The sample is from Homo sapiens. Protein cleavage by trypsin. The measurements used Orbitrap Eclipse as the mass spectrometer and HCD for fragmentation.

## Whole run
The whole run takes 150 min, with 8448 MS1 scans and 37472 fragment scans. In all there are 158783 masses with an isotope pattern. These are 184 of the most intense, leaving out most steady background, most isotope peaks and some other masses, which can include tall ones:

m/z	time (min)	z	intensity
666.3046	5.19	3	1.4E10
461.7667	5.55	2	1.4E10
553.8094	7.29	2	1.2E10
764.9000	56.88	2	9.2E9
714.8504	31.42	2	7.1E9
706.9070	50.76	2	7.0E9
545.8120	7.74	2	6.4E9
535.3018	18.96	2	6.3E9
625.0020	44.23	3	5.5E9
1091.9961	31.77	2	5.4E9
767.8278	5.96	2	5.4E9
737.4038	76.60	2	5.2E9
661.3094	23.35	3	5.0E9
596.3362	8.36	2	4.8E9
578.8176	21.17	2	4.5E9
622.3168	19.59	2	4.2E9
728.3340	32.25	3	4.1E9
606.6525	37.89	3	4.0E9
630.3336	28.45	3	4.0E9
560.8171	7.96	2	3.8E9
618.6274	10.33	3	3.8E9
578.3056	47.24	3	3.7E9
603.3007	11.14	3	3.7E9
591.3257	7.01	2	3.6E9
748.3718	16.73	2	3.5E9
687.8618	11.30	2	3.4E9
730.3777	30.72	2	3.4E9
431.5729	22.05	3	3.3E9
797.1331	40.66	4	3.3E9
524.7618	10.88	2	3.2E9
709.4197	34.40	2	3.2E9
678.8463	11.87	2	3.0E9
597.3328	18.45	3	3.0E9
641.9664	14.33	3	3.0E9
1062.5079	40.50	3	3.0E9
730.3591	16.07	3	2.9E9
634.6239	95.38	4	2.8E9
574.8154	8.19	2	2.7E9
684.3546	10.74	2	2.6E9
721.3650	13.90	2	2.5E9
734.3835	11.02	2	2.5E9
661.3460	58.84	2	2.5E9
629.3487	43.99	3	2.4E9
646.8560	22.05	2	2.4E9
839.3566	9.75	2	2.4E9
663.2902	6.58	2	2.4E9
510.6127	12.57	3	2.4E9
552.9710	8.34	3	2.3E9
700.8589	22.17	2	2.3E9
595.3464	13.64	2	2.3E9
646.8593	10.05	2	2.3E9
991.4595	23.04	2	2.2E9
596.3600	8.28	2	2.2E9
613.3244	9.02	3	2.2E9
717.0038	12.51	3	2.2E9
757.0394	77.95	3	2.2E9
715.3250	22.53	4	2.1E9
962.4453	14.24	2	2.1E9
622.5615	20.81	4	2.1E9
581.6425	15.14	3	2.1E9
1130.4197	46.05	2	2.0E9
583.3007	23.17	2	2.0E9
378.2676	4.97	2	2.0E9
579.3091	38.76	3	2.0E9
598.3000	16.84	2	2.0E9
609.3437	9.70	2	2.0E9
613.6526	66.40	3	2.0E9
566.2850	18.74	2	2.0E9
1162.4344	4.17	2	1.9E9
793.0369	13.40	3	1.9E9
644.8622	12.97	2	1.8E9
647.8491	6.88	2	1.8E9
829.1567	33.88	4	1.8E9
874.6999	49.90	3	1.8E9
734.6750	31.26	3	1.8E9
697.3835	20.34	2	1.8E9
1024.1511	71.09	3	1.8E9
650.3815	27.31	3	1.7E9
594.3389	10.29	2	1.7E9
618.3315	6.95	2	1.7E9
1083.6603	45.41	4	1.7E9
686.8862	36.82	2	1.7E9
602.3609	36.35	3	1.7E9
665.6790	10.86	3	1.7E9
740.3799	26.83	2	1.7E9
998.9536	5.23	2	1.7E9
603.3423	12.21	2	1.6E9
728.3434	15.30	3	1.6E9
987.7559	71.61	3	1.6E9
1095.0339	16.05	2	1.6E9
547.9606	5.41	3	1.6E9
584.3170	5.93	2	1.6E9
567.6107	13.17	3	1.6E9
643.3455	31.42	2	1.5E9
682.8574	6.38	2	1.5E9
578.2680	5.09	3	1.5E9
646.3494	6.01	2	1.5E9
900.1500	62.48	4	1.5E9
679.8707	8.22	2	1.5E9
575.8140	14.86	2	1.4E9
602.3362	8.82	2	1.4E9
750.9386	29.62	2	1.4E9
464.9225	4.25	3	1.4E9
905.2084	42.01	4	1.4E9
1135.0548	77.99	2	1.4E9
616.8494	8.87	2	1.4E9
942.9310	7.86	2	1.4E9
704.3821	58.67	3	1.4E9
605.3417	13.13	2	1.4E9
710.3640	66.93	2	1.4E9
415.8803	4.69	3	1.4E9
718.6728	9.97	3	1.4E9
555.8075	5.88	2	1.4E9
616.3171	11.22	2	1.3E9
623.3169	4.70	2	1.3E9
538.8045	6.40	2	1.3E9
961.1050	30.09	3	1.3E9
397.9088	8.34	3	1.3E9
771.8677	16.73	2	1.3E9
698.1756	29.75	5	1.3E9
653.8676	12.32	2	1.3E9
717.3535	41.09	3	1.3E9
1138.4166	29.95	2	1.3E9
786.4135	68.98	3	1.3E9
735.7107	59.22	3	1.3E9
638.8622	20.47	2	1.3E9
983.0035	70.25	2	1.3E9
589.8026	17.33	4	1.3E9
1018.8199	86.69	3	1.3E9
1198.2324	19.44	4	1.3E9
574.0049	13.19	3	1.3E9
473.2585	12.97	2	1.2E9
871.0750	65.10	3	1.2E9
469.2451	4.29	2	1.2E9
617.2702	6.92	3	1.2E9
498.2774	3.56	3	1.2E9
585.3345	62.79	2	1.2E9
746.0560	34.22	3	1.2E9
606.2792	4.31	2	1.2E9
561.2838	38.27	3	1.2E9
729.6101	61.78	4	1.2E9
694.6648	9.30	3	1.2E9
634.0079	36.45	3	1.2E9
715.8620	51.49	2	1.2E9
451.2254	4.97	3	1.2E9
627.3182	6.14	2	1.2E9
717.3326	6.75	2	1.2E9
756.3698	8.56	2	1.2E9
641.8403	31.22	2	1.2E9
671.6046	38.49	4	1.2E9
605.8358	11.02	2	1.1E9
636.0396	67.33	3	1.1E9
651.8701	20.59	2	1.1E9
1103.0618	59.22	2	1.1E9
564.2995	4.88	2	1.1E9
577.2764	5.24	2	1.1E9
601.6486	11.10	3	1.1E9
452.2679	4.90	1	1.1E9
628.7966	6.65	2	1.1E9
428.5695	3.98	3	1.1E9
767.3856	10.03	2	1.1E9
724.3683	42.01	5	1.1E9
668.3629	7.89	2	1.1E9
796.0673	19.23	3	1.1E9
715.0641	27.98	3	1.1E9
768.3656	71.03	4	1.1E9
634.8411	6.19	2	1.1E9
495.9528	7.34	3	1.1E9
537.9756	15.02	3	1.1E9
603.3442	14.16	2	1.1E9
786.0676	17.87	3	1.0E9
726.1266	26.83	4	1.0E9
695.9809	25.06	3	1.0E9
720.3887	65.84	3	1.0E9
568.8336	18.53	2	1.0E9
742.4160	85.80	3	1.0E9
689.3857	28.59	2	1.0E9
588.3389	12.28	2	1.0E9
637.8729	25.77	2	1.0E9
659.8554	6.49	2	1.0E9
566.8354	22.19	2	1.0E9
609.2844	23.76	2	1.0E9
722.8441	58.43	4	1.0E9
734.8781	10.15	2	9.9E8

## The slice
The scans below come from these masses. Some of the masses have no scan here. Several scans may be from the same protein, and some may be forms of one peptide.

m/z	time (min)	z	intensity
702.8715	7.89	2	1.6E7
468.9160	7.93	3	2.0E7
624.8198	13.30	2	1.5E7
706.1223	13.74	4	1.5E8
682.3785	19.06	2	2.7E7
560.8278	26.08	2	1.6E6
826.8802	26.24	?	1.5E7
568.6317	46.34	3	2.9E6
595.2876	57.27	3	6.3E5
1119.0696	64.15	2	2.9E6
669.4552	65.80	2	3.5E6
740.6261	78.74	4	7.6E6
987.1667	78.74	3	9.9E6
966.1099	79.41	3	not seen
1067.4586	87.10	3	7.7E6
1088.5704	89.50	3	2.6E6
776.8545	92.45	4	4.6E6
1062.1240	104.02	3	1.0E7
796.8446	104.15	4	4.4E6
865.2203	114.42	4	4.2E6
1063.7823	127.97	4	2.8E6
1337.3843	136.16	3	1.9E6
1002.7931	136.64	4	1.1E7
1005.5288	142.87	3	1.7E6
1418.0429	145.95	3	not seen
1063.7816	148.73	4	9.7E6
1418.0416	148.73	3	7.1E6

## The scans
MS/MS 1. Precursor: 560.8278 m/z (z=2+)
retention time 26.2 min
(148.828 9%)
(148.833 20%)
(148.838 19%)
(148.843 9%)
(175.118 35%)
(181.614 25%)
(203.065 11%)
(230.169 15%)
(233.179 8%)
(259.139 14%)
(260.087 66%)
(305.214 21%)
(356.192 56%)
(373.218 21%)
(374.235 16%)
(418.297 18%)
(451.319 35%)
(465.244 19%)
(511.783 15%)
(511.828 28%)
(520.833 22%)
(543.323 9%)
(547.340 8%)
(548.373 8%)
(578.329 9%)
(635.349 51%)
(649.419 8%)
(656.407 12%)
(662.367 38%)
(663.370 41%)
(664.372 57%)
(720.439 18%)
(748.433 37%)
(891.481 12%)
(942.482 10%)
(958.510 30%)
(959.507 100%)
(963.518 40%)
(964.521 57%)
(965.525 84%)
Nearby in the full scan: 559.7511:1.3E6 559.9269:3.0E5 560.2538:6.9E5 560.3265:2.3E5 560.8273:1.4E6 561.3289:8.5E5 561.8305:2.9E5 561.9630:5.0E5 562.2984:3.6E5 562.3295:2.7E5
Peak identities: 356.192 = y3-NH3+, 635.349 = b3+, 748.433 = b4+, 175.118 = y1+, 373.218 = y3+, 305.214 = cleaved tag, 465.244 = b1+, 720.439 = a4+, 259.139 = y2-NH3+, 656.407 = y6+, 578.329 = b2+, 543.323 = y5+
Best candidate: (tmtpro)-C(cam)LGIPTR
Confidence: 99%
Close rivals: none
From: Protein-glutamine gamma-glutamyltransferase 2 (TGM2, P21980) (or a close relative)

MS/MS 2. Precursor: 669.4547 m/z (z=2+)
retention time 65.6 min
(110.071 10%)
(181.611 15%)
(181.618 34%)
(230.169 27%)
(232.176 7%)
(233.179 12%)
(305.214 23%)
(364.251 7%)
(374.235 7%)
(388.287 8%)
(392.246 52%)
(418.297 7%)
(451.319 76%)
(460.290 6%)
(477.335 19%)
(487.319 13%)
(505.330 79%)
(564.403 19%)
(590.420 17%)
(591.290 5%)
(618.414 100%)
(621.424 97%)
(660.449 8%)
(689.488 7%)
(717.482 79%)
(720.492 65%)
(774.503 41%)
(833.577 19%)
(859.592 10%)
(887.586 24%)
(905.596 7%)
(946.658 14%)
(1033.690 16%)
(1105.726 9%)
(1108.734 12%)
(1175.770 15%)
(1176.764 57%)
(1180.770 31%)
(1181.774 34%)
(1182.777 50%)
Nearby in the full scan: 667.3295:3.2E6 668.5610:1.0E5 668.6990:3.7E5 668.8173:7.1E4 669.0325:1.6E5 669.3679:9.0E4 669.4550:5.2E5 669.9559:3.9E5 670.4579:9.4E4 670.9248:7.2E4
Peak identities: 618.414 = b3+, 621.424 = y3+, 505.330 = b2+, 717.482 = b4+, 451.319 = y1+, 720.492 = y4+, 392.246 = b1+, 774.503 = b5+, 887.586 = b6+, 305.214 = cleaved tag, 477.335 = a2+, 564.403 = y2+, 833.577 = y5+, 590.420 = a3+, 946.658 = y6+, 487.319 = b2-H2O+, 859.592 = a6+, 660.449 = precursor-H2O++, 364.251 = a1+, 689.488 = a4+
Best candidate: (tmtpro)-SLIVGLK(tmtpro)
Confidence: 99%
Close rivals: none
From: Protein-glutamine gamma-glutamyltransferase 2 (TGM2, P21980)

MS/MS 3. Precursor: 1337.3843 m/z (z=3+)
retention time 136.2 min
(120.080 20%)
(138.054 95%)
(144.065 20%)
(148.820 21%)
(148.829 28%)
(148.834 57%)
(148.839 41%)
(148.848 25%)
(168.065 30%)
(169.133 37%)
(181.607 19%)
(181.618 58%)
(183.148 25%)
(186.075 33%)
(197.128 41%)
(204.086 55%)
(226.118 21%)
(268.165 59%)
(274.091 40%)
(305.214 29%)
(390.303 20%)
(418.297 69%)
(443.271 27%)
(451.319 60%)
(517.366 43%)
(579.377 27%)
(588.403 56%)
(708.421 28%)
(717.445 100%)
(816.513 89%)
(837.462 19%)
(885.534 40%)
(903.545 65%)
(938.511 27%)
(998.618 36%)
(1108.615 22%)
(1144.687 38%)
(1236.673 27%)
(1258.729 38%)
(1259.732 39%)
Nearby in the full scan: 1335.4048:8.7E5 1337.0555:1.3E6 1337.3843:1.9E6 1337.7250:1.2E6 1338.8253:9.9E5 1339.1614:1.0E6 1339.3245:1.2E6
Peak identities: 717.445 = b4+, 816.513 = b5+, 418.297 = b1+, 903.545 = b6+, 451.319 = y1+, 268.165 = int(PVA), 588.403 = b3+, 517.366 = b2+, 197.128 = int(PV), 885.534 = b6-H2O+, 1144.687 = b8+, 169.133 = int(PV-CO), 998.618 = b7-H2O+, 305.214 = cleaved tag, 708.421 = y3+, 579.377 = y2+, 1236.673 = y9+, 938.511 = y5+, 1108.615 = y7+, 120.080 = immonium F, 390.303 = a1+, 837.462 = y4+
Best candidate: (tmtpro)-LVAEVSLQN(deam)PLPVALEGC(cam)TFTVEGAGLTEEQK(tmtpro) with an M+1 precursor
Confidence: 75%
Close rivals: (tmtpro)-LVAEVSLQNPLPVALEGC(cam)TFTVEGAGLTEEQK(tmtpro) with an M+2 precursor [15%]
The 1 Da shift has two readings: isotope or deamidation.
From: Protein-glutamine gamma-glutamyltransferase 2 (TGM2, P21980)

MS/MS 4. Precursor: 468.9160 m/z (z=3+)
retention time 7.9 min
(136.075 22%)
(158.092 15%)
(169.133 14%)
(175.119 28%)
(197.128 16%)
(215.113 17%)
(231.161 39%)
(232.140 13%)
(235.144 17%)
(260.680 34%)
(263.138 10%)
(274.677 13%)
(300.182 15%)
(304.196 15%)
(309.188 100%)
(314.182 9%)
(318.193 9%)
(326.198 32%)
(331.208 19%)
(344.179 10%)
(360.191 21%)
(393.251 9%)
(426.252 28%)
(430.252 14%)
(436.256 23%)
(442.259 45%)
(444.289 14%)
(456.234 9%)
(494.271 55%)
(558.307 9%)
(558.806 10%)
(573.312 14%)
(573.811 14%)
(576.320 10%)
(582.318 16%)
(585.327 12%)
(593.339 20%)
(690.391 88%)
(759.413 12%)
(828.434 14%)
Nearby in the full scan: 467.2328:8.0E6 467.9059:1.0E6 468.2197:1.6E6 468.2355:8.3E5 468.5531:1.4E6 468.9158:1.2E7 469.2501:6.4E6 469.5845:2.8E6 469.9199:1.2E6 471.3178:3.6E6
Peak identities: 309.188 = b3-H3PO4++, 690.391 = y6+, 494.271 = y4+, 231.161 = b1++, 175.119 = y1+, 436.256 = precursor-H3PO4+++, 136.075 = immonium Y, 360.191 = int(PVY), 593.339 = y5+, 331.208 = y3+, 215.113 = y2-NH3+, 235.144 = int(VY-CO), 197.128 = int(PV), 158.092 = y1-NH3+, 169.133 = int(PV-CO), 274.677 = b2++, 232.140 = y2+, 759.413 = y7-H3PO4+, 263.138 = int(VY), 456.234 = b5++, 314.182 = y3-NH3+
Best candidate: (tmtpro)-RSS(ph)PVYVGR
Confidence: 98%
Close rivals: none
From: Protein-glutamine gamma-glutamyltransferase 2 (TGM2, P21980)

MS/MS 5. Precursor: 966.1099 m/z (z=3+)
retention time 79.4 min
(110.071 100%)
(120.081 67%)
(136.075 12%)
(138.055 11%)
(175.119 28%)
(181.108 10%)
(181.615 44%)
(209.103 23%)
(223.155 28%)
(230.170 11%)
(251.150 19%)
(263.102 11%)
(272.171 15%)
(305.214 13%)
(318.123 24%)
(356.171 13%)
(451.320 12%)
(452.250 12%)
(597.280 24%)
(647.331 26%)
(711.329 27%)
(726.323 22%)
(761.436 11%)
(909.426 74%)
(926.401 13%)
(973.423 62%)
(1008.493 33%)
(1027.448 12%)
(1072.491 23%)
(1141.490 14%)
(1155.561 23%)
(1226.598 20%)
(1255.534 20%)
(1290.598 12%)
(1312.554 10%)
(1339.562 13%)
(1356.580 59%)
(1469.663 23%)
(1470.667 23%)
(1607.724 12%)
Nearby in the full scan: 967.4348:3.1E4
Peak identities: 110.071 = immonium H, 909.426 = b6-CH4SO+, 120.081 = immonium F, 973.423 = b6+, 1356.580 = y11+, 1008.493 = b7-CH4SO+, 175.119 = y1+, 223.155 = int(HI-CO), 711.329 = b4+, 647.331 = b4-CH4SO+, 597.280 = y4+, 318.123 = y2-NH3+, 209.103 = int(AH), 1470.667 = y12+ isotope, 1072.491 = b7+, 1469.663 = y12+, 1155.561 = b8-CH4SO+, 726.323 = y5+, 1255.534 = y10+, 1226.598 = b9-CH4SO+, 251.150 = int(HI), 1141.490 = y9+, 356.171 = int(FAH), 305.214 = cleaved tag, 1339.562 = y11-NH3+, 926.401 = y7+, 452.250 = b1+, 136.075 = immonium Y, 1290.598 = b9+, 1027.448 = y8+, 263.102 = int(DF), 181.108 = int(AH-CO)
Best candidate: (tmtpro)-M(ox)GSDFDVFAHITNNTAEEYVC(cam)R
Confidence: 99%
Close rivals: none
From: Protein-glutamine gamma-glutamyltransferase 2 (TGM2, P21980)

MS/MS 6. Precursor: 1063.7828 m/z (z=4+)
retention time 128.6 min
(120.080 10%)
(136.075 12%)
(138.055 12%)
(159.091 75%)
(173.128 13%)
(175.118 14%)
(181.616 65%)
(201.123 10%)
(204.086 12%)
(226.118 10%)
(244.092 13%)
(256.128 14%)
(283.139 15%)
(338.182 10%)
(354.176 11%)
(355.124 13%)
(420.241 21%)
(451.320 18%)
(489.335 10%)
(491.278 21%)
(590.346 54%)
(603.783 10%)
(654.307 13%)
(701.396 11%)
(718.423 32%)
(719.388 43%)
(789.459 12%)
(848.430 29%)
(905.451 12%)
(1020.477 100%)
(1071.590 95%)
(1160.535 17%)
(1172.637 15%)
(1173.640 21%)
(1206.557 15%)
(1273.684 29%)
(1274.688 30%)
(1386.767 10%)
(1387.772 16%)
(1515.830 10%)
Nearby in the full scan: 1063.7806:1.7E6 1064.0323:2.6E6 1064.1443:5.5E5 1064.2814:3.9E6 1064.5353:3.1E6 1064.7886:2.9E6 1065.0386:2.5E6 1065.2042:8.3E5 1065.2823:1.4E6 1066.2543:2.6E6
Peak identities: 1020.477 = b7+, 1071.590 = y10+, 159.091 = immonium W, 590.346 = b3+, 719.388 = b4+, 718.423 = y6+, 1274.688 = y12+ isotope, 1273.684 = y12+, 848.430 = b5+, 1173.640 = y11+ isotope, 491.278 = b2+, 420.241 = b1+, 1387.772 = y13+ isotope, 1206.557 = b8+, 283.139 = int(PAN), 1172.637 = y11+, 175.118 = y1+, 173.128 = int(TV-CO), 244.092 = int(DQ), 905.451 = b6+, 136.075 = immonium Y, 789.459 = y7+, 701.396 = y6-NH3+, 354.176 = int(PANA), 338.182 = y2+, 1386.767 = y13+, 201.123 = int(TV)
Best candidate: (tmtpro)-DAVEEGDWTATVVDQQDC(cam)TLSLQLTTPANAPIGLYR
Confidence: 90%
Close rivals: none
From: Protein-glutamine gamma-glutamyltransferase 2 (TGM2, P21980)

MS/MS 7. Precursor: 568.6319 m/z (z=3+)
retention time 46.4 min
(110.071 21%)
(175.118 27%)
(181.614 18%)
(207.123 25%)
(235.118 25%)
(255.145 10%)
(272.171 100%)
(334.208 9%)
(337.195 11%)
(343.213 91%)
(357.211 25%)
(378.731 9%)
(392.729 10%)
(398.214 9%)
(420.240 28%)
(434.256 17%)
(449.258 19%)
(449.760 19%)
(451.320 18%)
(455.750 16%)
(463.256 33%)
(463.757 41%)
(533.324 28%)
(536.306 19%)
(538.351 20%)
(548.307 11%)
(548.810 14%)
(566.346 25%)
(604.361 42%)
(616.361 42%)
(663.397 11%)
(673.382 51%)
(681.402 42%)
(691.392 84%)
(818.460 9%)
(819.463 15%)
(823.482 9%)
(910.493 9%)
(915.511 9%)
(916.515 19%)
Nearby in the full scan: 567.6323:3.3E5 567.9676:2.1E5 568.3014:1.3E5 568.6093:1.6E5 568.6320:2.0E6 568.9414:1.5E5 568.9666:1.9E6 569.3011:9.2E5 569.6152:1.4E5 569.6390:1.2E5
Peak identities: 272.171 = y2+, 691.392 = b4+, 673.382 = b4-H2O+, 681.402 = y7-H3PO4+, 604.361 = b3+, 463.256 = b6++, 420.240 = b1+, 533.324 = b2+, 175.118 = y1+, 207.123 = int(PH-CO), 235.118 = int(PH), 110.071 = immonium H, 548.810 = b8++ isotope, 663.397 = a4+, 548.307 = b8++, 255.145 = y2-NH3+, 818.460 = y8-H3PO4+, 398.214 = y4-H3PO4+, 915.511 = y9-H3PO4+
Best candidate: (tmtpro)-DLASPHLGLGS(ph)PR
Confidence: 99%
Close rivals: none
From: Pleckstrin homology domain-containing family A member 4 (PLEKHA4, Q9H4M7)

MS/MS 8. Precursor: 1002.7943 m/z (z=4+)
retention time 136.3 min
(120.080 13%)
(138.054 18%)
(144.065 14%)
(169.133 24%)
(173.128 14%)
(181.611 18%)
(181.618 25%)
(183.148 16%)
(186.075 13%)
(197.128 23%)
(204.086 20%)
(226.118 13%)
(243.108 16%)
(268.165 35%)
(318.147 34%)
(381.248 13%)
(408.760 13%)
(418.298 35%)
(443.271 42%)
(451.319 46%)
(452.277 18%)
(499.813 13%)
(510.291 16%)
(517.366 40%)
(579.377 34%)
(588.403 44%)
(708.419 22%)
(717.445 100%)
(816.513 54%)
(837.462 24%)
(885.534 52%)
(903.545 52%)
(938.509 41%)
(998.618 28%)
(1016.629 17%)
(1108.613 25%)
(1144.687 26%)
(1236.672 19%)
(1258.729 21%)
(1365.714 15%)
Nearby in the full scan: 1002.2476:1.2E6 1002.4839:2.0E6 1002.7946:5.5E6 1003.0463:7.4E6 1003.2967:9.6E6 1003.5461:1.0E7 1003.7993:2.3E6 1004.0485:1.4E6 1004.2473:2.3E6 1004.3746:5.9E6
Peak identities: 717.445 = b4+, 816.513 = b5+, 903.545 = b6+, 885.534 = b6-H2O+, 451.319 = y1+, 588.403 = b3+, 938.509 = y5+, 517.366 = b2+, 418.298 = b1+, 268.165 = int(PVA), 579.377 = y2+, 998.618 = b7-H2O+, 1144.687 = b8+, 1108.613 = y7+, 837.462 = y4+, 169.133 = int(PV-CO), 197.128 = int(PV), 708.419 = y3+, 1258.729 = b9+, 1236.672 = y9+, 1016.629 = b7+, 510.291 = int(PVALE), 243.108 = int(QN), 1365.714 = y10+, 120.080 = immonium F, 381.248 = int(LPVA)
Best candidate: (tmtpro)-LVAEVSLQNPLPVALEGC(cam)TFTVEGAGLTEEQK(tmtpro)
Confidence: 99%
Close rivals: none
From: Protein-glutamine gamma-glutamyltransferase 2 (TGM2, P21980)

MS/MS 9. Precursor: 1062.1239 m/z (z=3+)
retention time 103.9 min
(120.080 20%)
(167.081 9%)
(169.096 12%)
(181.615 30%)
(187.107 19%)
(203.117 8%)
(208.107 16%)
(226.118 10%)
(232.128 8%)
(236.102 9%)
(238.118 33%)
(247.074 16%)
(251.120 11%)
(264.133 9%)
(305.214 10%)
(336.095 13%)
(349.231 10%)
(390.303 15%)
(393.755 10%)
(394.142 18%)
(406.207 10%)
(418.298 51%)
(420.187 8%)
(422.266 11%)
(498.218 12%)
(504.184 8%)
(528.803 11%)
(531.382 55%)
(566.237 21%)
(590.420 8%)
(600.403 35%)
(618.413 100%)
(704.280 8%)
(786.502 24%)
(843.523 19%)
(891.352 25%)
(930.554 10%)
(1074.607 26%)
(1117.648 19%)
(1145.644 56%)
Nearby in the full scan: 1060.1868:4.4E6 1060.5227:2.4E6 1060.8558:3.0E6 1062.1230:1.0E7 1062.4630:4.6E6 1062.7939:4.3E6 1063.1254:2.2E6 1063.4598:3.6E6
Peak identities: 618.413 = b3+, 1145.644 = b10+, 531.382 = b2+, 418.298 = b1+, 600.403 = b3-H2O+, 1074.607 = b9+, 786.502 = b5+, 120.080 = immonium F, 1117.648 = a10+, 843.523 = b6+, 394.142 = int(FMD), 247.074 = int(MD), 390.303 = a1+, 336.095 = int(PAS(ph)), 169.096 = int(PA), 498.218 = int(PPSSE), 930.554 = b7+, 226.118 = int(PAG), 305.214 = cleaved tag, 232.128 = y2+, 590.420 = a3+, 504.184 = int(PAS(ph)PA)
Best candidate: (tmtpro)-LLSPAGSSGAPAS(ph)PAC(cam)SS(ph)PPSSEFMDVN
Confidence: 35%
Close rivals: (tmtpro)-LLSPAGSSGAPAS(ph)PAC(cam)SSPPSS(ph)EFMDVN [15%]; (tmtpro)-LLSPAGSSGAPAS(ph)PAC(cam)SSPPS(ph)SEFMDVN [10%]; (tmtpro)-LLSPAGSSGAPASPAC(cam)SS(ph)PPSS(ph)EFMDVN [10%]
Localization is not certain.
From: Ubiquitin carboxyl-terminal hydrolase 11 (USP11, P51784), if the peptide is right

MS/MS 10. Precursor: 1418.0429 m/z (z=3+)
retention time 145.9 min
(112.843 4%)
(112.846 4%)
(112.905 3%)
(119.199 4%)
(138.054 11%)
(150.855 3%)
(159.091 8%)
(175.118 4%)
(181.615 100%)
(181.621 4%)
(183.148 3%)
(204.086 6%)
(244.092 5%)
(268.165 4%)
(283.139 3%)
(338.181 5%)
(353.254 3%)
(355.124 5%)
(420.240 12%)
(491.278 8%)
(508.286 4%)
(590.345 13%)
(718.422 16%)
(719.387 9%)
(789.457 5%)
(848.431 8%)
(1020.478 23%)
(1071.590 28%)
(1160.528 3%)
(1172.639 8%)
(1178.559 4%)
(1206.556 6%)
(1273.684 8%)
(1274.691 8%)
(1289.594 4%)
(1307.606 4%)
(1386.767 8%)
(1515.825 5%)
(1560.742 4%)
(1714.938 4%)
Same neutral mass as scan 6, at another charge, but 17 min later. Recurring here: scan 6's y1+, y2+, y6+, y7+, y10+, y11+, y12+ and y13+.
Peak identities: 1071.590 = y10+, 1020.478 = b7+, 718.422 = y6+, 590.345 = b3+, 420.240 = b1+, 719.387 = b4+, 1273.684 = y12+, 1274.691 = y12+ isotope, 1386.767 = y13+, 848.431 = b5+, 491.278 = b2+, 1172.639 = y11+, 159.091 = immonium W, 1206.556 = b8+, 338.181 = y2+, 789.457 = y7+, 244.092 = int(DQ), 175.118 = y1+, 508.286 = y4+, 1178.559 = a8+, 1289.594 = b9-H2O+, 268.165 = int(PIG), 1307.606 = b9+, 1714.938 = y16+, 1560.742 = b12-H2O+, 283.139 = int(PAN)
Best candidate: (tmtpro)-DAVEEGDWTATVVDQQDC(cam)TLSLQLTTPANAPIGLYR
Confidence: 99%
Close rivals: none
From: Protein-glutamine gamma-glutamyltransferase 2 (TGM2, P21980)

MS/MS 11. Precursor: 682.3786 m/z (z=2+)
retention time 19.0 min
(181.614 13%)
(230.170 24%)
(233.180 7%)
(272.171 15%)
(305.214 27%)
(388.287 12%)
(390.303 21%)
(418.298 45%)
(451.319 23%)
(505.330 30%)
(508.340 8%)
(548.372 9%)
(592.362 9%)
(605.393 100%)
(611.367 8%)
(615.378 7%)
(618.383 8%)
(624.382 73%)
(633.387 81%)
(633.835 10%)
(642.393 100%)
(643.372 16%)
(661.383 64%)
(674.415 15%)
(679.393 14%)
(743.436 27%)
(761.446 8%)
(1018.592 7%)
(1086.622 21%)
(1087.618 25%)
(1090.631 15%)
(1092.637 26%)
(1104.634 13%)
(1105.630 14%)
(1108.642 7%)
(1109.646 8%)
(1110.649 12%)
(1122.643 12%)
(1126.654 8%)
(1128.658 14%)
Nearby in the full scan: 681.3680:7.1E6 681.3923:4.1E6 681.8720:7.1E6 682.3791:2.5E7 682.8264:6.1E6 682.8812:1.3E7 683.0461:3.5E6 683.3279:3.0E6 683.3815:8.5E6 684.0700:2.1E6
Peak identities: 605.393 = y3+, 633.387 = precursor-H3PO4++, 661.383 = b4-H3PO4+, 418.298 = b1+, 505.330 = b2+, 305.214 = cleaved tag, 451.319 = y1+, 390.303 = a1+, 674.415 = y4-H3PO4+, 592.362 = b3+, 761.446 = y5-H3PO4+, 508.340 = y2+
Best candidate: (tmtpro)-LSSS(ph)PGK(tmtpro)
Confidence: 99%
Close rivals: none
From: Activated CDC42 kinase 1 (TNK2, Q07912)

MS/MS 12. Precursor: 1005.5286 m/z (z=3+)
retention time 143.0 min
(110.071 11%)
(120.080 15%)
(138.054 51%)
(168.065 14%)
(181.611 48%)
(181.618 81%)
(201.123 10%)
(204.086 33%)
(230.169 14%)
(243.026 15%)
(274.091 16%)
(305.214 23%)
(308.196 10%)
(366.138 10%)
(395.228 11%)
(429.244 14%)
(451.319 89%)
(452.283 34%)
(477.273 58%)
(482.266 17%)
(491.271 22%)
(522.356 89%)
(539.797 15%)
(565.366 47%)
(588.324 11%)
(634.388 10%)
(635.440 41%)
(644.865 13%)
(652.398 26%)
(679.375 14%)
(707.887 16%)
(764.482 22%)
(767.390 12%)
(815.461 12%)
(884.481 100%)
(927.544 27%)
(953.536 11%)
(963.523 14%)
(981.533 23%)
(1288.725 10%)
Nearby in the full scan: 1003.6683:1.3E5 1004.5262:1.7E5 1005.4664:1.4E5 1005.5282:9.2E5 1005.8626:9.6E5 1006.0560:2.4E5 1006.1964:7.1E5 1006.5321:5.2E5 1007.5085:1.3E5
Peak identities: 884.481 = b5-H3PO4+, 522.356 = y2+, 451.319 = y1+, 565.366 = b2+, 635.440 = y3+, 452.283 = b1+, 927.544 = y5+, 652.398 = b3+, 305.214 = cleaved tag, 981.533 = b6-H3PO4+, 764.482 = y4+, 120.080 = immonium F, 815.461 = b4+, 395.228 = int(PPLS), 201.123 = int(LS), 1288.725 = b9-H3PO4+, 308.196 = int(PPL), 634.388 = b3-H2O+
Best candidate: (tmtpro)-FLSYS(ph)PPPLSGLSDLEYEIAK(tmtpro)
Confidence: 99%
Close rivals: none
From: Fanconi anemia group M protein (FANCM, Q8IYD8)

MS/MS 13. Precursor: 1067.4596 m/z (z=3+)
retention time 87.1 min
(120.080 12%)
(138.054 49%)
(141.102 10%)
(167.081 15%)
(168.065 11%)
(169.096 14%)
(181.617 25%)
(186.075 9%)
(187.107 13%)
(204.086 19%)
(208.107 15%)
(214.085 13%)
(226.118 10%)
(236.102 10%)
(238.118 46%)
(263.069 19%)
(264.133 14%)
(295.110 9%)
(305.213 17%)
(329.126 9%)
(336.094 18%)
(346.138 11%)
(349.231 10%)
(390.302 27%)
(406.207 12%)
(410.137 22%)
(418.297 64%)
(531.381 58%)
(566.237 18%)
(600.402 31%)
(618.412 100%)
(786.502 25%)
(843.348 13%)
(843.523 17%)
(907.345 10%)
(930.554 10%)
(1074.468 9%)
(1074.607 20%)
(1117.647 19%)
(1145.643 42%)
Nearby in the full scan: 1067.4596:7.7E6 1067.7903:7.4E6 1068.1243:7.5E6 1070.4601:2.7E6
Peak identities: 618.412 = b3+, 418.297 = b1+, 531.381 = b2+, 1145.643 = b10+, 600.402 = b3-H2O+, 390.302 = a1+, 786.502 = b5+, 410.137 = int(FM(ox)D), 1074.607 = b9+, 263.069 = int(M(ox)D), 1117.647 = a10+, 336.094 = int(PAS(ph)), 843.523 = b6+, 305.213 = cleaved tag, 169.096 = int(PA), 120.080 = immonium F, 930.554 = b7+, 226.118 = int(PAG), 141.102 = int(PA-CO), 295.110 = int(FM(ox)), 329.126 = int(PAC(cam)), 1074.468 = y10-CH4SO+
Best candidate: (tmtpro)-LLSPAGSSGAPAS(ph)PAC(cam)SS(ph)PPSSEFM(ox)DVN
Confidence: 35%
Close rivals: (tmtpro)-LLSPAGSSGAPAS(ph)PAC(cam)SSPPSS(ph)EFM(ox)DVN [15%]; (tmtpro)-LLSPAGSSGAPAS(ph)PAC(cam)SSPPS(ph)SEFM(ox)DVN [10%]; (tmtpro)-LLSPAGSSGAPASPAC(cam)SS(ph)PPSS(ph)EFM(ox)DVN [10%]
Localization is not certain.
From: Ubiquitin carboxyl-terminal hydrolase 11 (USP11, P51784), if the peptide is right

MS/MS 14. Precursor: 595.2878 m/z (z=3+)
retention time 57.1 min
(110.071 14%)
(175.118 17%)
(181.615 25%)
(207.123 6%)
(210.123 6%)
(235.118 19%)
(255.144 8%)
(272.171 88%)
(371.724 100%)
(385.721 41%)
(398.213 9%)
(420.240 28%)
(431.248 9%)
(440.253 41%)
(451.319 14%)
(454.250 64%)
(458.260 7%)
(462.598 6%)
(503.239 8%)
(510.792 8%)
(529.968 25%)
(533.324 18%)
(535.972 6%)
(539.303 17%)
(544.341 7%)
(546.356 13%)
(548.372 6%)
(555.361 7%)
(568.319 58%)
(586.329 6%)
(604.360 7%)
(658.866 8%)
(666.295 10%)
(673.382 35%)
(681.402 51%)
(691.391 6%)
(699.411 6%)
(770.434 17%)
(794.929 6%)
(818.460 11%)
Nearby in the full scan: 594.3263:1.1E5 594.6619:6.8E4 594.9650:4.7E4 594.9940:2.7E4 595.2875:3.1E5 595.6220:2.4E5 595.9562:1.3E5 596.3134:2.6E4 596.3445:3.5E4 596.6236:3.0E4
Against scan 7, this peptide measures about 79.97 Da heavier. The peaks in common include that scan's b1+, b2+, b3+, y1+ and y2+. Shifted by that mass, divided by the ion's charge: scan 7's b6++ to 503.239.
Peak identities: 272.171 = y2+, 454.250 = b6-H3PO4++, 568.319 = y6-H3PO4+, 681.402 = y7-H3PO4+, 673.382 = b4-H3PO4+, 420.240 = b1+, 235.118 = int(PH), 533.324 = b2+, 175.118 = y1+, 539.303 = b8-H3PO4++, 770.434 = b5-H3PO4+, 110.071 = immonium H, 818.460 = y8-H3PO4+, 666.295 = y6+, 398.213 = y4-H3PO4+, 510.792 = b7-H3PO4++, 503.239 = b6++, 255.144 = y2-NH3+, 604.360 = b3+, 458.260 = y9-H3PO4++, 207.123 = int(PH-CO)
Best candidate: (tmtpro)-DLAS(ph)PHLGLGS(ph)PR
Confidence: 99%
Close rivals: none
From: Pleckstrin homology domain-containing family A member 4 (PLEKHA4, Q9H4M7)

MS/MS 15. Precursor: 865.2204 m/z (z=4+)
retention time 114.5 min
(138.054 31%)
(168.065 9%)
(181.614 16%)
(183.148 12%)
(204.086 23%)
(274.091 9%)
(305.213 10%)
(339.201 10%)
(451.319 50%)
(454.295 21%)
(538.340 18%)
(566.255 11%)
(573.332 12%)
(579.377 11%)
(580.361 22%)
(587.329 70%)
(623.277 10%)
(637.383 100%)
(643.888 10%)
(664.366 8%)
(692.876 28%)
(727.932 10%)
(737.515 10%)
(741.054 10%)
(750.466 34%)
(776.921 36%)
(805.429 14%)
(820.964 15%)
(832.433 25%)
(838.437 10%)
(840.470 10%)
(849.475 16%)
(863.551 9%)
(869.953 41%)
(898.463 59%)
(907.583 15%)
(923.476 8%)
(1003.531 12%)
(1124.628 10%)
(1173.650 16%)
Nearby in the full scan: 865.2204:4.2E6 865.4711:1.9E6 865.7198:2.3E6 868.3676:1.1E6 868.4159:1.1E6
Peak identities: 637.383 = y3+, 587.329 = b5++, 898.463 = b13++, 451.319 = y1+, 869.953 = b12++, 776.921 = b10++, 750.466 = y4+, 692.876 = b8++, 580.361 = y2+, 454.295 = b3-H3PO4++, 538.340 = b5-H3PO4++, 849.475 = b13-H3PO4++, 1173.650 = b5+, 907.583 = b3-H3PO4+, 820.964 = b12-H3PO4++, 805.429 = b11++, 1003.531 = b15++, 643.888 = b8-H3PO4++, 339.201 = int(PLQ), 737.515 = b1+, 727.932 = b10-H3PO4++, 305.213 = cleaved tag, 1124.628 = y7+, 863.551 = y5+, 664.366 = b7++
Best candidate: (tmtpro)-K(tmtpro)TS(ph)PAPGGPAGEGPLQSLTC(cam)LIGEK(tmtpro)
Confidence: 90%
Close rivals: (tmtpro)-K(tmtpro)T(ph)SPAPGGPAGEGPLQSLTC(cam)LIGEK(tmtpro) [10%]
Localization is not certain.
From: Activated CDC42 kinase 1 (TNK2, Q07912)

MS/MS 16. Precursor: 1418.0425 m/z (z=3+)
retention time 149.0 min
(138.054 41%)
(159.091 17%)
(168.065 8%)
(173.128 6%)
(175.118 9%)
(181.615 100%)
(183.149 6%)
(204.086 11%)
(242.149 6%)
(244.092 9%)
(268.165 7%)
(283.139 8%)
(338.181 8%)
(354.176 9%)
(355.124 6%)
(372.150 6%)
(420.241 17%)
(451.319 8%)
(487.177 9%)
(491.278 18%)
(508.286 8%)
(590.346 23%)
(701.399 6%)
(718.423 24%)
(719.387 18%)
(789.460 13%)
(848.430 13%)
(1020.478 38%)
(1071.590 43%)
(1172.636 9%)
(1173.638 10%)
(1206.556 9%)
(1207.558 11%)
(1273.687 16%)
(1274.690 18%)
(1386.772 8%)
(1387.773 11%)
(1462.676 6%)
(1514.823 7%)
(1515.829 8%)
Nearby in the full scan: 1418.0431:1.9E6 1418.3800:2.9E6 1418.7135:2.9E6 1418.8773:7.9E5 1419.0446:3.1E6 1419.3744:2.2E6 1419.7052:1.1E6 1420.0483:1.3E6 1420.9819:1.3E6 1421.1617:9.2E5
The same precursor as scan 10, but 3 min later. The peaks in common include that scan's y2+, y4+, y6+, y7+, y10+, y11+, y12+ and y13+.
Peak identities: 1071.590 = y10+, 1020.478 = b7+, 718.423 = y6+, 590.346 = b3+, 491.278 = b2+, 1274.690 = y12+ isotope, 719.387 = b4+, 420.241 = b1+, 159.091 = immonium W, 1273.687 = y12+, 848.430 = b5+, 789.460 = y7+, 1207.558 = b8+ isotope, 1387.773 = y13+ isotope, 1173.638 = y11+ isotope, 354.176 = int(PANA), 1172.636 = y11+, 487.177 = int(DQQD), 244.092 = int(DQ), 175.118 = y1+, 1206.556 = b8+, 1386.772 = y13+, 508.286 = y4+, 1515.829 = y14+ isotope, 283.139 = int(PAN), 338.181 = y2+, 268.165 = int(PIG), 1514.823 = y14+, 242.149 = int(LQ), 372.150 = int(DQQ), 701.399 = y6-NH3+
Best candidate: (tmtpro)-DAVEEGDWTATVVDQQDC(cam)TLSLQLTTPANAPIGLYR
Confidence: 90%
Close rivals: none
From: Protein-glutamine gamma-glutamyltransferase 2 (TGM2, P21980)

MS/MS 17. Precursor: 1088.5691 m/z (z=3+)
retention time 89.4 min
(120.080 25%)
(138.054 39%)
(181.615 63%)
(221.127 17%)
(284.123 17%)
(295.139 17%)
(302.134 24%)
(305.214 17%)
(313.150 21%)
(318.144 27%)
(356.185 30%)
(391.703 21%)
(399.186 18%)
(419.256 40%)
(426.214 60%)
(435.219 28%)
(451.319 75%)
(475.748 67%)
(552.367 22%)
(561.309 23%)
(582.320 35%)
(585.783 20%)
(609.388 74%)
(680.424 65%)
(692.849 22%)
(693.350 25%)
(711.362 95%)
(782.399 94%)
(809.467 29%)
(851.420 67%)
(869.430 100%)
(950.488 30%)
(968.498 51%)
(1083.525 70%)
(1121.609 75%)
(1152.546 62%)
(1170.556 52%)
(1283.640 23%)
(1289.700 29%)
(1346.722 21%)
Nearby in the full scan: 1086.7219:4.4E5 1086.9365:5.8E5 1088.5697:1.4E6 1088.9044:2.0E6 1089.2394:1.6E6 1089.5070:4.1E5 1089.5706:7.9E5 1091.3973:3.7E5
Peak identities: 869.430 = b5+, 711.362 = b3+, 782.399 = b4+, 1121.609 = y8+, 451.319 = y1+, 609.388 = y3+, 1083.525 = b7+, 851.420 = b5-H2O+, 680.424 = y4+, 1152.546 = b8-H2O+, 1170.556 = b8+, 968.498 = b6+, 419.256 = b1+, 582.320 = b2+, 950.488 = b6-H2O+, 1289.700 = y10+, 809.467 = y5+, 120.080 = immonium F, 693.350 = b3-H2O+, 302.134 = int(SVD), 1283.640 = b9+, 561.309 = y8++, 552.367 = y2+, 313.150 = int(PSQ), 1346.722 = y11+, 305.214 = cleaved tag, 295.139 = int(PSQ-H2O), 284.123 = int(SVD-H2O)
Best candidate: (tmtpro)-NYEASVDSLTFSVVTGPAPSQEAGTK(tmtpro)
Confidence: 99%
Close rivals: none
From: Protein-glutamine gamma-glutamyltransferase 2 (TGM2, P21980)

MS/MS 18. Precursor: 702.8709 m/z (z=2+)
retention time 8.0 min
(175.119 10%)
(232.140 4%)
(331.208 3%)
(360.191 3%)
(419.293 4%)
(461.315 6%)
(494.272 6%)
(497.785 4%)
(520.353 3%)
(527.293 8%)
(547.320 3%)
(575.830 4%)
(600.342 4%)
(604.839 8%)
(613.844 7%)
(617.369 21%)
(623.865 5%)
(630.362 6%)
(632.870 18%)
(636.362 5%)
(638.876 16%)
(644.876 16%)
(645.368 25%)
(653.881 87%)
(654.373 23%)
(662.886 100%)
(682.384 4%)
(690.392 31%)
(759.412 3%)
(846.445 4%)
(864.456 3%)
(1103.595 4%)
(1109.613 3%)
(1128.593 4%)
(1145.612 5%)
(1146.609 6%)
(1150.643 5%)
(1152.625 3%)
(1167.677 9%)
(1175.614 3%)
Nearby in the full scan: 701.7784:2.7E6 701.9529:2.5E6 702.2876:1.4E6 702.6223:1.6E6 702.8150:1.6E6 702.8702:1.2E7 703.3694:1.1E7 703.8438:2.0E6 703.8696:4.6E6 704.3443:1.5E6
The same neutral mass as scan 4, in a different charge state and at about the same time. The peaks in common include scan 4's y1+, y2+, y3+, y4+ and y6+.
Peak identities: 653.881 = precursor-H3PO4++, 690.392 = y6+, 617.369 = b3-H3PO4+, 175.119 = y1+, 494.272 = y4+, 461.315 = b1+, 232.140 = y2+, 846.445 = y8-H3PO4+, 331.208 = y3+, 759.412 = y7-H3PO4+, 360.191 = int(PVY), 520.353 = a2+
Best candidate: (tmtpro)-RSS(ph)PVYVGR
Confidence: 95%
Close rivals: none
From: Protein-glutamine gamma-glutamyltransferase 2 (TGM2, P21980)

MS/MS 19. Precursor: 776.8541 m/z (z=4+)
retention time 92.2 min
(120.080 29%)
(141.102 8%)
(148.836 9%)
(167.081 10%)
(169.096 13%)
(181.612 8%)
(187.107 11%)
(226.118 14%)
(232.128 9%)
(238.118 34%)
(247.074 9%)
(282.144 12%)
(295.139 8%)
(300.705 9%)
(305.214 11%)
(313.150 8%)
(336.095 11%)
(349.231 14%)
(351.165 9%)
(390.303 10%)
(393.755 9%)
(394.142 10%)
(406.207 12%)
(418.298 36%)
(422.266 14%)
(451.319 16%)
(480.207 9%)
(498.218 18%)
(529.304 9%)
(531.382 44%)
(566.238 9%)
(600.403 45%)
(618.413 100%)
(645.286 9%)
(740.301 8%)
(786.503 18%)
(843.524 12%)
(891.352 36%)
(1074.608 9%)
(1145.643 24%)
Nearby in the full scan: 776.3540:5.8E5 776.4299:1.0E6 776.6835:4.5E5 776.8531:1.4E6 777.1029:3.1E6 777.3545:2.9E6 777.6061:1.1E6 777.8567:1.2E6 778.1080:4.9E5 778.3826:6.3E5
Peak identities: 618.413 = b3+, 600.403 = b3-H2O+, 531.382 = b2+, 418.298 = b1+, 120.080 = immonium F, 1145.643 = b10+, 786.503 = b5+, 498.218 = int(PPSSE), 226.118 = int(PAG), 169.096 = int(PA), 843.524 = b6+, 282.144 = int(SPP), 336.095 = int(PAS(ph)), 305.214 = cleaved tag, 394.142 = int(FMD), 390.303 = a1+, 247.074 = int(MD), 645.286 = int(PPSSEF), 232.128 = y2+, 1074.608 = b9+, 313.150 = int(SPAG), 141.102 = int(PA-CO)
Best candidate: (tmtpro)-LLSPAGSSGAPAS(ph)PAC(cam)SSPPSSEFMDVN
Confidence: 30%
Close rivals: (tmtpro)-LLSPAGSSGAPASPAC(cam)SS(ph)PPSSEFMDVN [25%]; (tmtpro)-LLSPAGSSGAPASPAC(cam)SSPPSS(ph)EFMDVN [10%]; (tmtpro)-LLSPAGSSGAPASPAC(cam)SSPPS(ph)SEFMDVN [10%]
Localization is not certain.
From: Ubiquitin carboxyl-terminal hydrolase 11 (USP11, P51784)

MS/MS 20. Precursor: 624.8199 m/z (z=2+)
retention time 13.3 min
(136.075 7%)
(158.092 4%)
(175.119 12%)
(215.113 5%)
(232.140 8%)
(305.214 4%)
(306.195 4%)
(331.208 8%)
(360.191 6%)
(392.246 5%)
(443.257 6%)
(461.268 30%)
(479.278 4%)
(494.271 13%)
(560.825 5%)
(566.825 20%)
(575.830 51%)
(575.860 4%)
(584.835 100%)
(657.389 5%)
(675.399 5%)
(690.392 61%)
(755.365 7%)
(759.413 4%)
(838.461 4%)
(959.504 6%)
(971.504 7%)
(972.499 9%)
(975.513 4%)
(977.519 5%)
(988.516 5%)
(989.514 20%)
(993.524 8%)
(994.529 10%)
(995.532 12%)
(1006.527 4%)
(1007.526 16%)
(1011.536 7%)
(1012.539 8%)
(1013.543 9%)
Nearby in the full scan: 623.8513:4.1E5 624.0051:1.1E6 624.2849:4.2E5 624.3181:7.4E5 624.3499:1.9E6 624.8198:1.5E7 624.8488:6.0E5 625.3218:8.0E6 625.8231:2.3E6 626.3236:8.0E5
Relative to scan 4, the neutral mass is about 156.10 Da lighter. Shared peaks include that scan's y1+, y2+, y3+, y4+ and y6+.
Peak identities: 690.392 = y6+, 575.830 = precursor-H3PO4++, 461.268 = b2-H3PO4+, 494.271 = y4+, 175.119 = y1+, 331.208 = y3+, 232.140 = y2+, 136.075 = immonium Y, 755.365 = b4+, 360.191 = int(PVY), 215.113 = y2-NH3+, 392.246 = b1+, 657.389 = b4-H3PO4+, 759.413 = y7-H3PO4+, 305.214 = cleaved tag, 158.092 = y1-NH3+
Best candidate: (tmtpro)-SS(ph)PVYVGR
Confidence: 99%
Close rivals: none
From: Protein-glutamine gamma-glutamyltransferase 2 (TGM2, P21980)

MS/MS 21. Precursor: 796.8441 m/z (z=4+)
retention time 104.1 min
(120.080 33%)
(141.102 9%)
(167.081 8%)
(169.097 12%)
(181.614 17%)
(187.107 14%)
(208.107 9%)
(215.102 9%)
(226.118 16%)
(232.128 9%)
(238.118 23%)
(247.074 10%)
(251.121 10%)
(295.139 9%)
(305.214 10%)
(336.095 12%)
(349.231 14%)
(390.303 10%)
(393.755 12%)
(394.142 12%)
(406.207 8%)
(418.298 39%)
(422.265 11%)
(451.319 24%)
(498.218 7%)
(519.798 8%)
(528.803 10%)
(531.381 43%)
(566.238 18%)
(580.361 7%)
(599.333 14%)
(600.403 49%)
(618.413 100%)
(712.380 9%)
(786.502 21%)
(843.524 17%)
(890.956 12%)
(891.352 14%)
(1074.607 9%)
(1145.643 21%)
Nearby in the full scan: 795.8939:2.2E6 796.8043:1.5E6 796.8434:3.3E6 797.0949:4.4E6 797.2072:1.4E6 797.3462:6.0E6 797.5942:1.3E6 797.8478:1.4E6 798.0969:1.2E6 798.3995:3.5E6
Peak identities: 618.413 = b3+, 600.403 = b3-H2O+, 531.381 = b2+, 418.298 = b1+, 120.080 = immonium F, 1145.643 = b10+, 786.502 = b5+, 843.524 = b6+, 226.118 = int(PAG), 169.097 = int(PA), 336.095 = int(PAS(ph)), 394.142 = int(FMD), 305.214 = cleaved tag, 247.074 = int(MD), 390.303 = a1+, 232.128 = y2+, 1074.607 = b9+, 215.102 = y2-NH3+, 141.102 = int(PA-CO), 498.218 = int(PPSSE)
Best candidate: (tmtpro)-LLSPAGSSGAPAS(ph)PAC(cam)SS(ph)PPSSEFMDVN
Confidence: 25%
Close rivals: (tmtpro)-LLSPAGSSGAPAS(ph)PAC(cam)SSPPSS(ph)EFMDVN [15%]; (tmtpro)-LLSPAGSSGAPASPAC(cam)SS(ph)PPSS(ph)EFMDVN [10%]; (tmtpro)-LLSPAGSSGAPAS(ph)PAC(cam)SSPPS(ph)SEFMDVN [10%]
Localization is not certain.
From: Ubiquitin carboxyl-terminal hydrolase 11 (USP11, P51784), if the peptide is right

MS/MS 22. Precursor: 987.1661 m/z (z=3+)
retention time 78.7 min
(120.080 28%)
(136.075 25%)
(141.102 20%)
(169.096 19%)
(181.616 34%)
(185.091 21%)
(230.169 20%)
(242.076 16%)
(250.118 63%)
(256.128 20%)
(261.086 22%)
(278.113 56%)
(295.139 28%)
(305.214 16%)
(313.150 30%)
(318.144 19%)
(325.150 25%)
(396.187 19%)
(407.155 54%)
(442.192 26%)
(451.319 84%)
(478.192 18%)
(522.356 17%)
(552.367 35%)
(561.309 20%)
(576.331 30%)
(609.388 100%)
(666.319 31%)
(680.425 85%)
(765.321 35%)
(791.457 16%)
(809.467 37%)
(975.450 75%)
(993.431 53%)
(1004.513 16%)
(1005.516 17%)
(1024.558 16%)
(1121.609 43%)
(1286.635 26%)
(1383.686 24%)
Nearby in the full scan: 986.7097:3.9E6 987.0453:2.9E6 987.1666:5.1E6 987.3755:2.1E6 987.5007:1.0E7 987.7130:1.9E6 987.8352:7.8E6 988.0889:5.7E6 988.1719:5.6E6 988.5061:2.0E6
Relative to scan 17, the neutral mass is about 304.21 Da lighter. The peaks in common include scan 17's y1+, y2+, y3+, y4+, y5+, y8+ and y8++. Shifted by that mass: that scan's b2+ to 278.113, b3+ to 407.155, b4+ to 478.192.
Peak identities: 609.388 = y3+, 680.425 = y4+, 451.319 = y1+, 250.118 = a2+, 278.113 = b2+, 407.155 = b3+, 1121.609 = y8+, 809.467 = y5+, 552.367 = y2+, 313.150 = int(PSQ), 295.139 = int(PSQ-H2O), 120.080 = immonium F, 442.192 = int(PSQE), 136.075 = immonium Y, 261.086 = b2-NH3+, 185.091 = int(PS), 561.309 = y8++, 141.102 = int(PA-CO), 256.128 = int(TGP), 169.096 = int(PA), 478.192 = b4+, 1024.558 = y7+, 305.214 = cleaved tag, 791.457 = y5-H2O+
Best candidate: NYEASVDSLTFSVVTGPAPSQEAGTK(tmtpro)
Confidence: 90%
Close rivals: none
From: Protein-glutamine gamma-glutamyltransferase 2 (TGM2, P21980)

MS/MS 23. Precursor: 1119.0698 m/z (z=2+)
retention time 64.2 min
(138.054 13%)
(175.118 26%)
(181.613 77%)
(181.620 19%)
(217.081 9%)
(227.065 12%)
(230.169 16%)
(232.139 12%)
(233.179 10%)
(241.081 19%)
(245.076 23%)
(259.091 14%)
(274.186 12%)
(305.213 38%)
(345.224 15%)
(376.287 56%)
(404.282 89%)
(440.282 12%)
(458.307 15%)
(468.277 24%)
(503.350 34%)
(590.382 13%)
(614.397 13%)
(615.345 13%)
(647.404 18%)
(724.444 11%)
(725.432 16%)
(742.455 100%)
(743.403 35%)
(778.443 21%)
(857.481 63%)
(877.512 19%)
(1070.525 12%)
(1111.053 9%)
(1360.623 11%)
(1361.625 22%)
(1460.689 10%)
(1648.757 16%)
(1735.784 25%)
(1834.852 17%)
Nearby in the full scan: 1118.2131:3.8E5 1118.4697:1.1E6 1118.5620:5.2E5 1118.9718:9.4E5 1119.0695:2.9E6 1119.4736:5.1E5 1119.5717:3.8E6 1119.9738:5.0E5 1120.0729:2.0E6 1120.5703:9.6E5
Peak identities: 742.455 = y7+, 404.282 = b1+, 857.481 = y8+, 376.287 = a1+, 305.213 = cleaved tag, 503.350 = b2+, 175.118 = y1+, 778.443 = b5+, 877.512 = b6+, 647.404 = b4+, 725.432 = y7-NH3+, 458.307 = y4+, 345.224 = y3+, 590.382 = b3+, 614.397 = y6+, 232.139 = y2+, 1360.623 = y12+
Best candidate: (tmtpro)-VVSGMVNC(cam)NDDQGVLLGR
Confidence: 99%
Close rivals: none
From: Protein-glutamine gamma-glutamyltransferase 2 (TGM2, P21980)

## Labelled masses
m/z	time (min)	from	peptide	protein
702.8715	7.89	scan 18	(tmtpro)-RSS(ph)PVYVGR	TGM2
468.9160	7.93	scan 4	(tmtpro)-RSS(ph)PVYVGR	TGM2
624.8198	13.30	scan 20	(tmtpro)-SS(ph)PVYVGR	TGM2
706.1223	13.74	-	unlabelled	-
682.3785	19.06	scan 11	(tmtpro)-LSSS(ph)PGK(tmtpro)	TNK2
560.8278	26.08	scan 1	(tmtpro)-C(cam)LGIPTR	TGM2 (or a close relative)
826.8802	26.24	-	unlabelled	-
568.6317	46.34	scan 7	(tmtpro)-DLASPHLGLGS(ph)PR	PLEKHA4
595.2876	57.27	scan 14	(tmtpro)-DLAS(ph)PHLGLGS(ph)PR	PLEKHA4
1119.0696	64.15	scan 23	(tmtpro)-VVSGMVNC(cam)NDDQGVLLGR	TGM2
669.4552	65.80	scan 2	(tmtpro)-SLIVGLK(tmtpro)	TGM2
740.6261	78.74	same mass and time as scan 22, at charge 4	NYEASVDSLTFSVVTGPAPSQEAGTK(tmtpro)	TGM2
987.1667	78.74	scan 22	NYEASVDSLTFSVVTGPAPSQEAGTK(tmtpro)	TGM2
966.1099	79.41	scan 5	(tmtpro)-M(ox)GSDFDVFAHITNNTAEEYVC(cam)R	TGM2
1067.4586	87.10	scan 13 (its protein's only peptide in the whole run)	(tmtpro)-LLSPAGSSGAPAS(ph)PAC(cam)SS(ph)PPSSEFM(ox)DVN (only a guess)	USP11, if the peptide is right (rests on one peptide)
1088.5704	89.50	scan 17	(tmtpro)-NYEASVDSLTFSVVTGPAPSQEAGTK(tmtpro)	TGM2
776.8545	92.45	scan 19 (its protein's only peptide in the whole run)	(tmtpro)-LLSPAGSSGAPAS(ph)PAC(cam)SSPPSSEFMDVN (site uncertain)	USP11 (rests on one peptide)
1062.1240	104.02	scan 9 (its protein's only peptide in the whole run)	(tmtpro)-LLSPAGSSGAPAS(ph)PAC(cam)SS(ph)PPSSEFMDVN (only a guess)	USP11, if the peptide is right (rests on one peptide)
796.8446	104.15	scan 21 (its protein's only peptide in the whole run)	(tmtpro)-LLSPAGSSGAPAS(ph)PAC(cam)SS(ph)PPSSEFMDVN (only a guess)	USP11, if the peptide is right (rests on one peptide)
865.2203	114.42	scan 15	(tmtpro)-K(tmtpro)TS(ph)PAPGGPAGEGPLQSLTC(cam)LIGEK(tmtpro) (site uncertain)	TNK2
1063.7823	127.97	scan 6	(tmtpro)-DAVEEGDWTATVVDQQDC(cam)TLSLQLTTPANAPIGLYR	TGM2
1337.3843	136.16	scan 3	(tmtpro)-LVAEVSLQN(deam)PLPVALEGC(cam)TFTVEGAGLTEEQK(tmtpro) with an M+1 precursor (uncertain)	TGM2
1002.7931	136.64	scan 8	(tmtpro)-LVAEVSLQNPLPVALEGC(cam)TFTVEGAGLTEEQK(tmtpro)	TGM2
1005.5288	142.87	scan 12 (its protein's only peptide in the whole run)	(tmtpro)-FLSYS(ph)PPPLSGLSDLEYEIAK(tmtpro)	FANCM (rests on one peptide)
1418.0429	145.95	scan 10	(tmtpro)-DAVEEGDWTATVVDQQDC(cam)TLSLQLTTPANAPIGLYR	TGM2
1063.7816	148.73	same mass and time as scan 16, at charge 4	(tmtpro)-DAVEEGDWTATVVDQQDC(cam)TLSLQLTTPANAPIGLYR	TGM2
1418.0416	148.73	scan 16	(tmtpro)-DAVEEGDWTATVVDQQDC(cam)TLSLQLTTPANAPIGLYR	TGM2

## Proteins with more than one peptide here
- Scans 1, 2, 3, 4, 5, 6, 8, 10, 16, 17, 18, 20, 22 and 23: 9 peptides of Protein-glutamine gamma-glutamyltransferase 2 (TGM2, P21980). These scans cover residues 49-74, 81-116, 214-240, 290-296, 419-425, 485-506 and 603-634 of its 687 residues. 1 of the peptides could also come from a close relative.
- Scans 11 and 15: 2 peptides of Activated CDC42 kinase 1 (TNK2, Q07912). These scans cover residues 100-124 and 807-813 of its 1038 residues.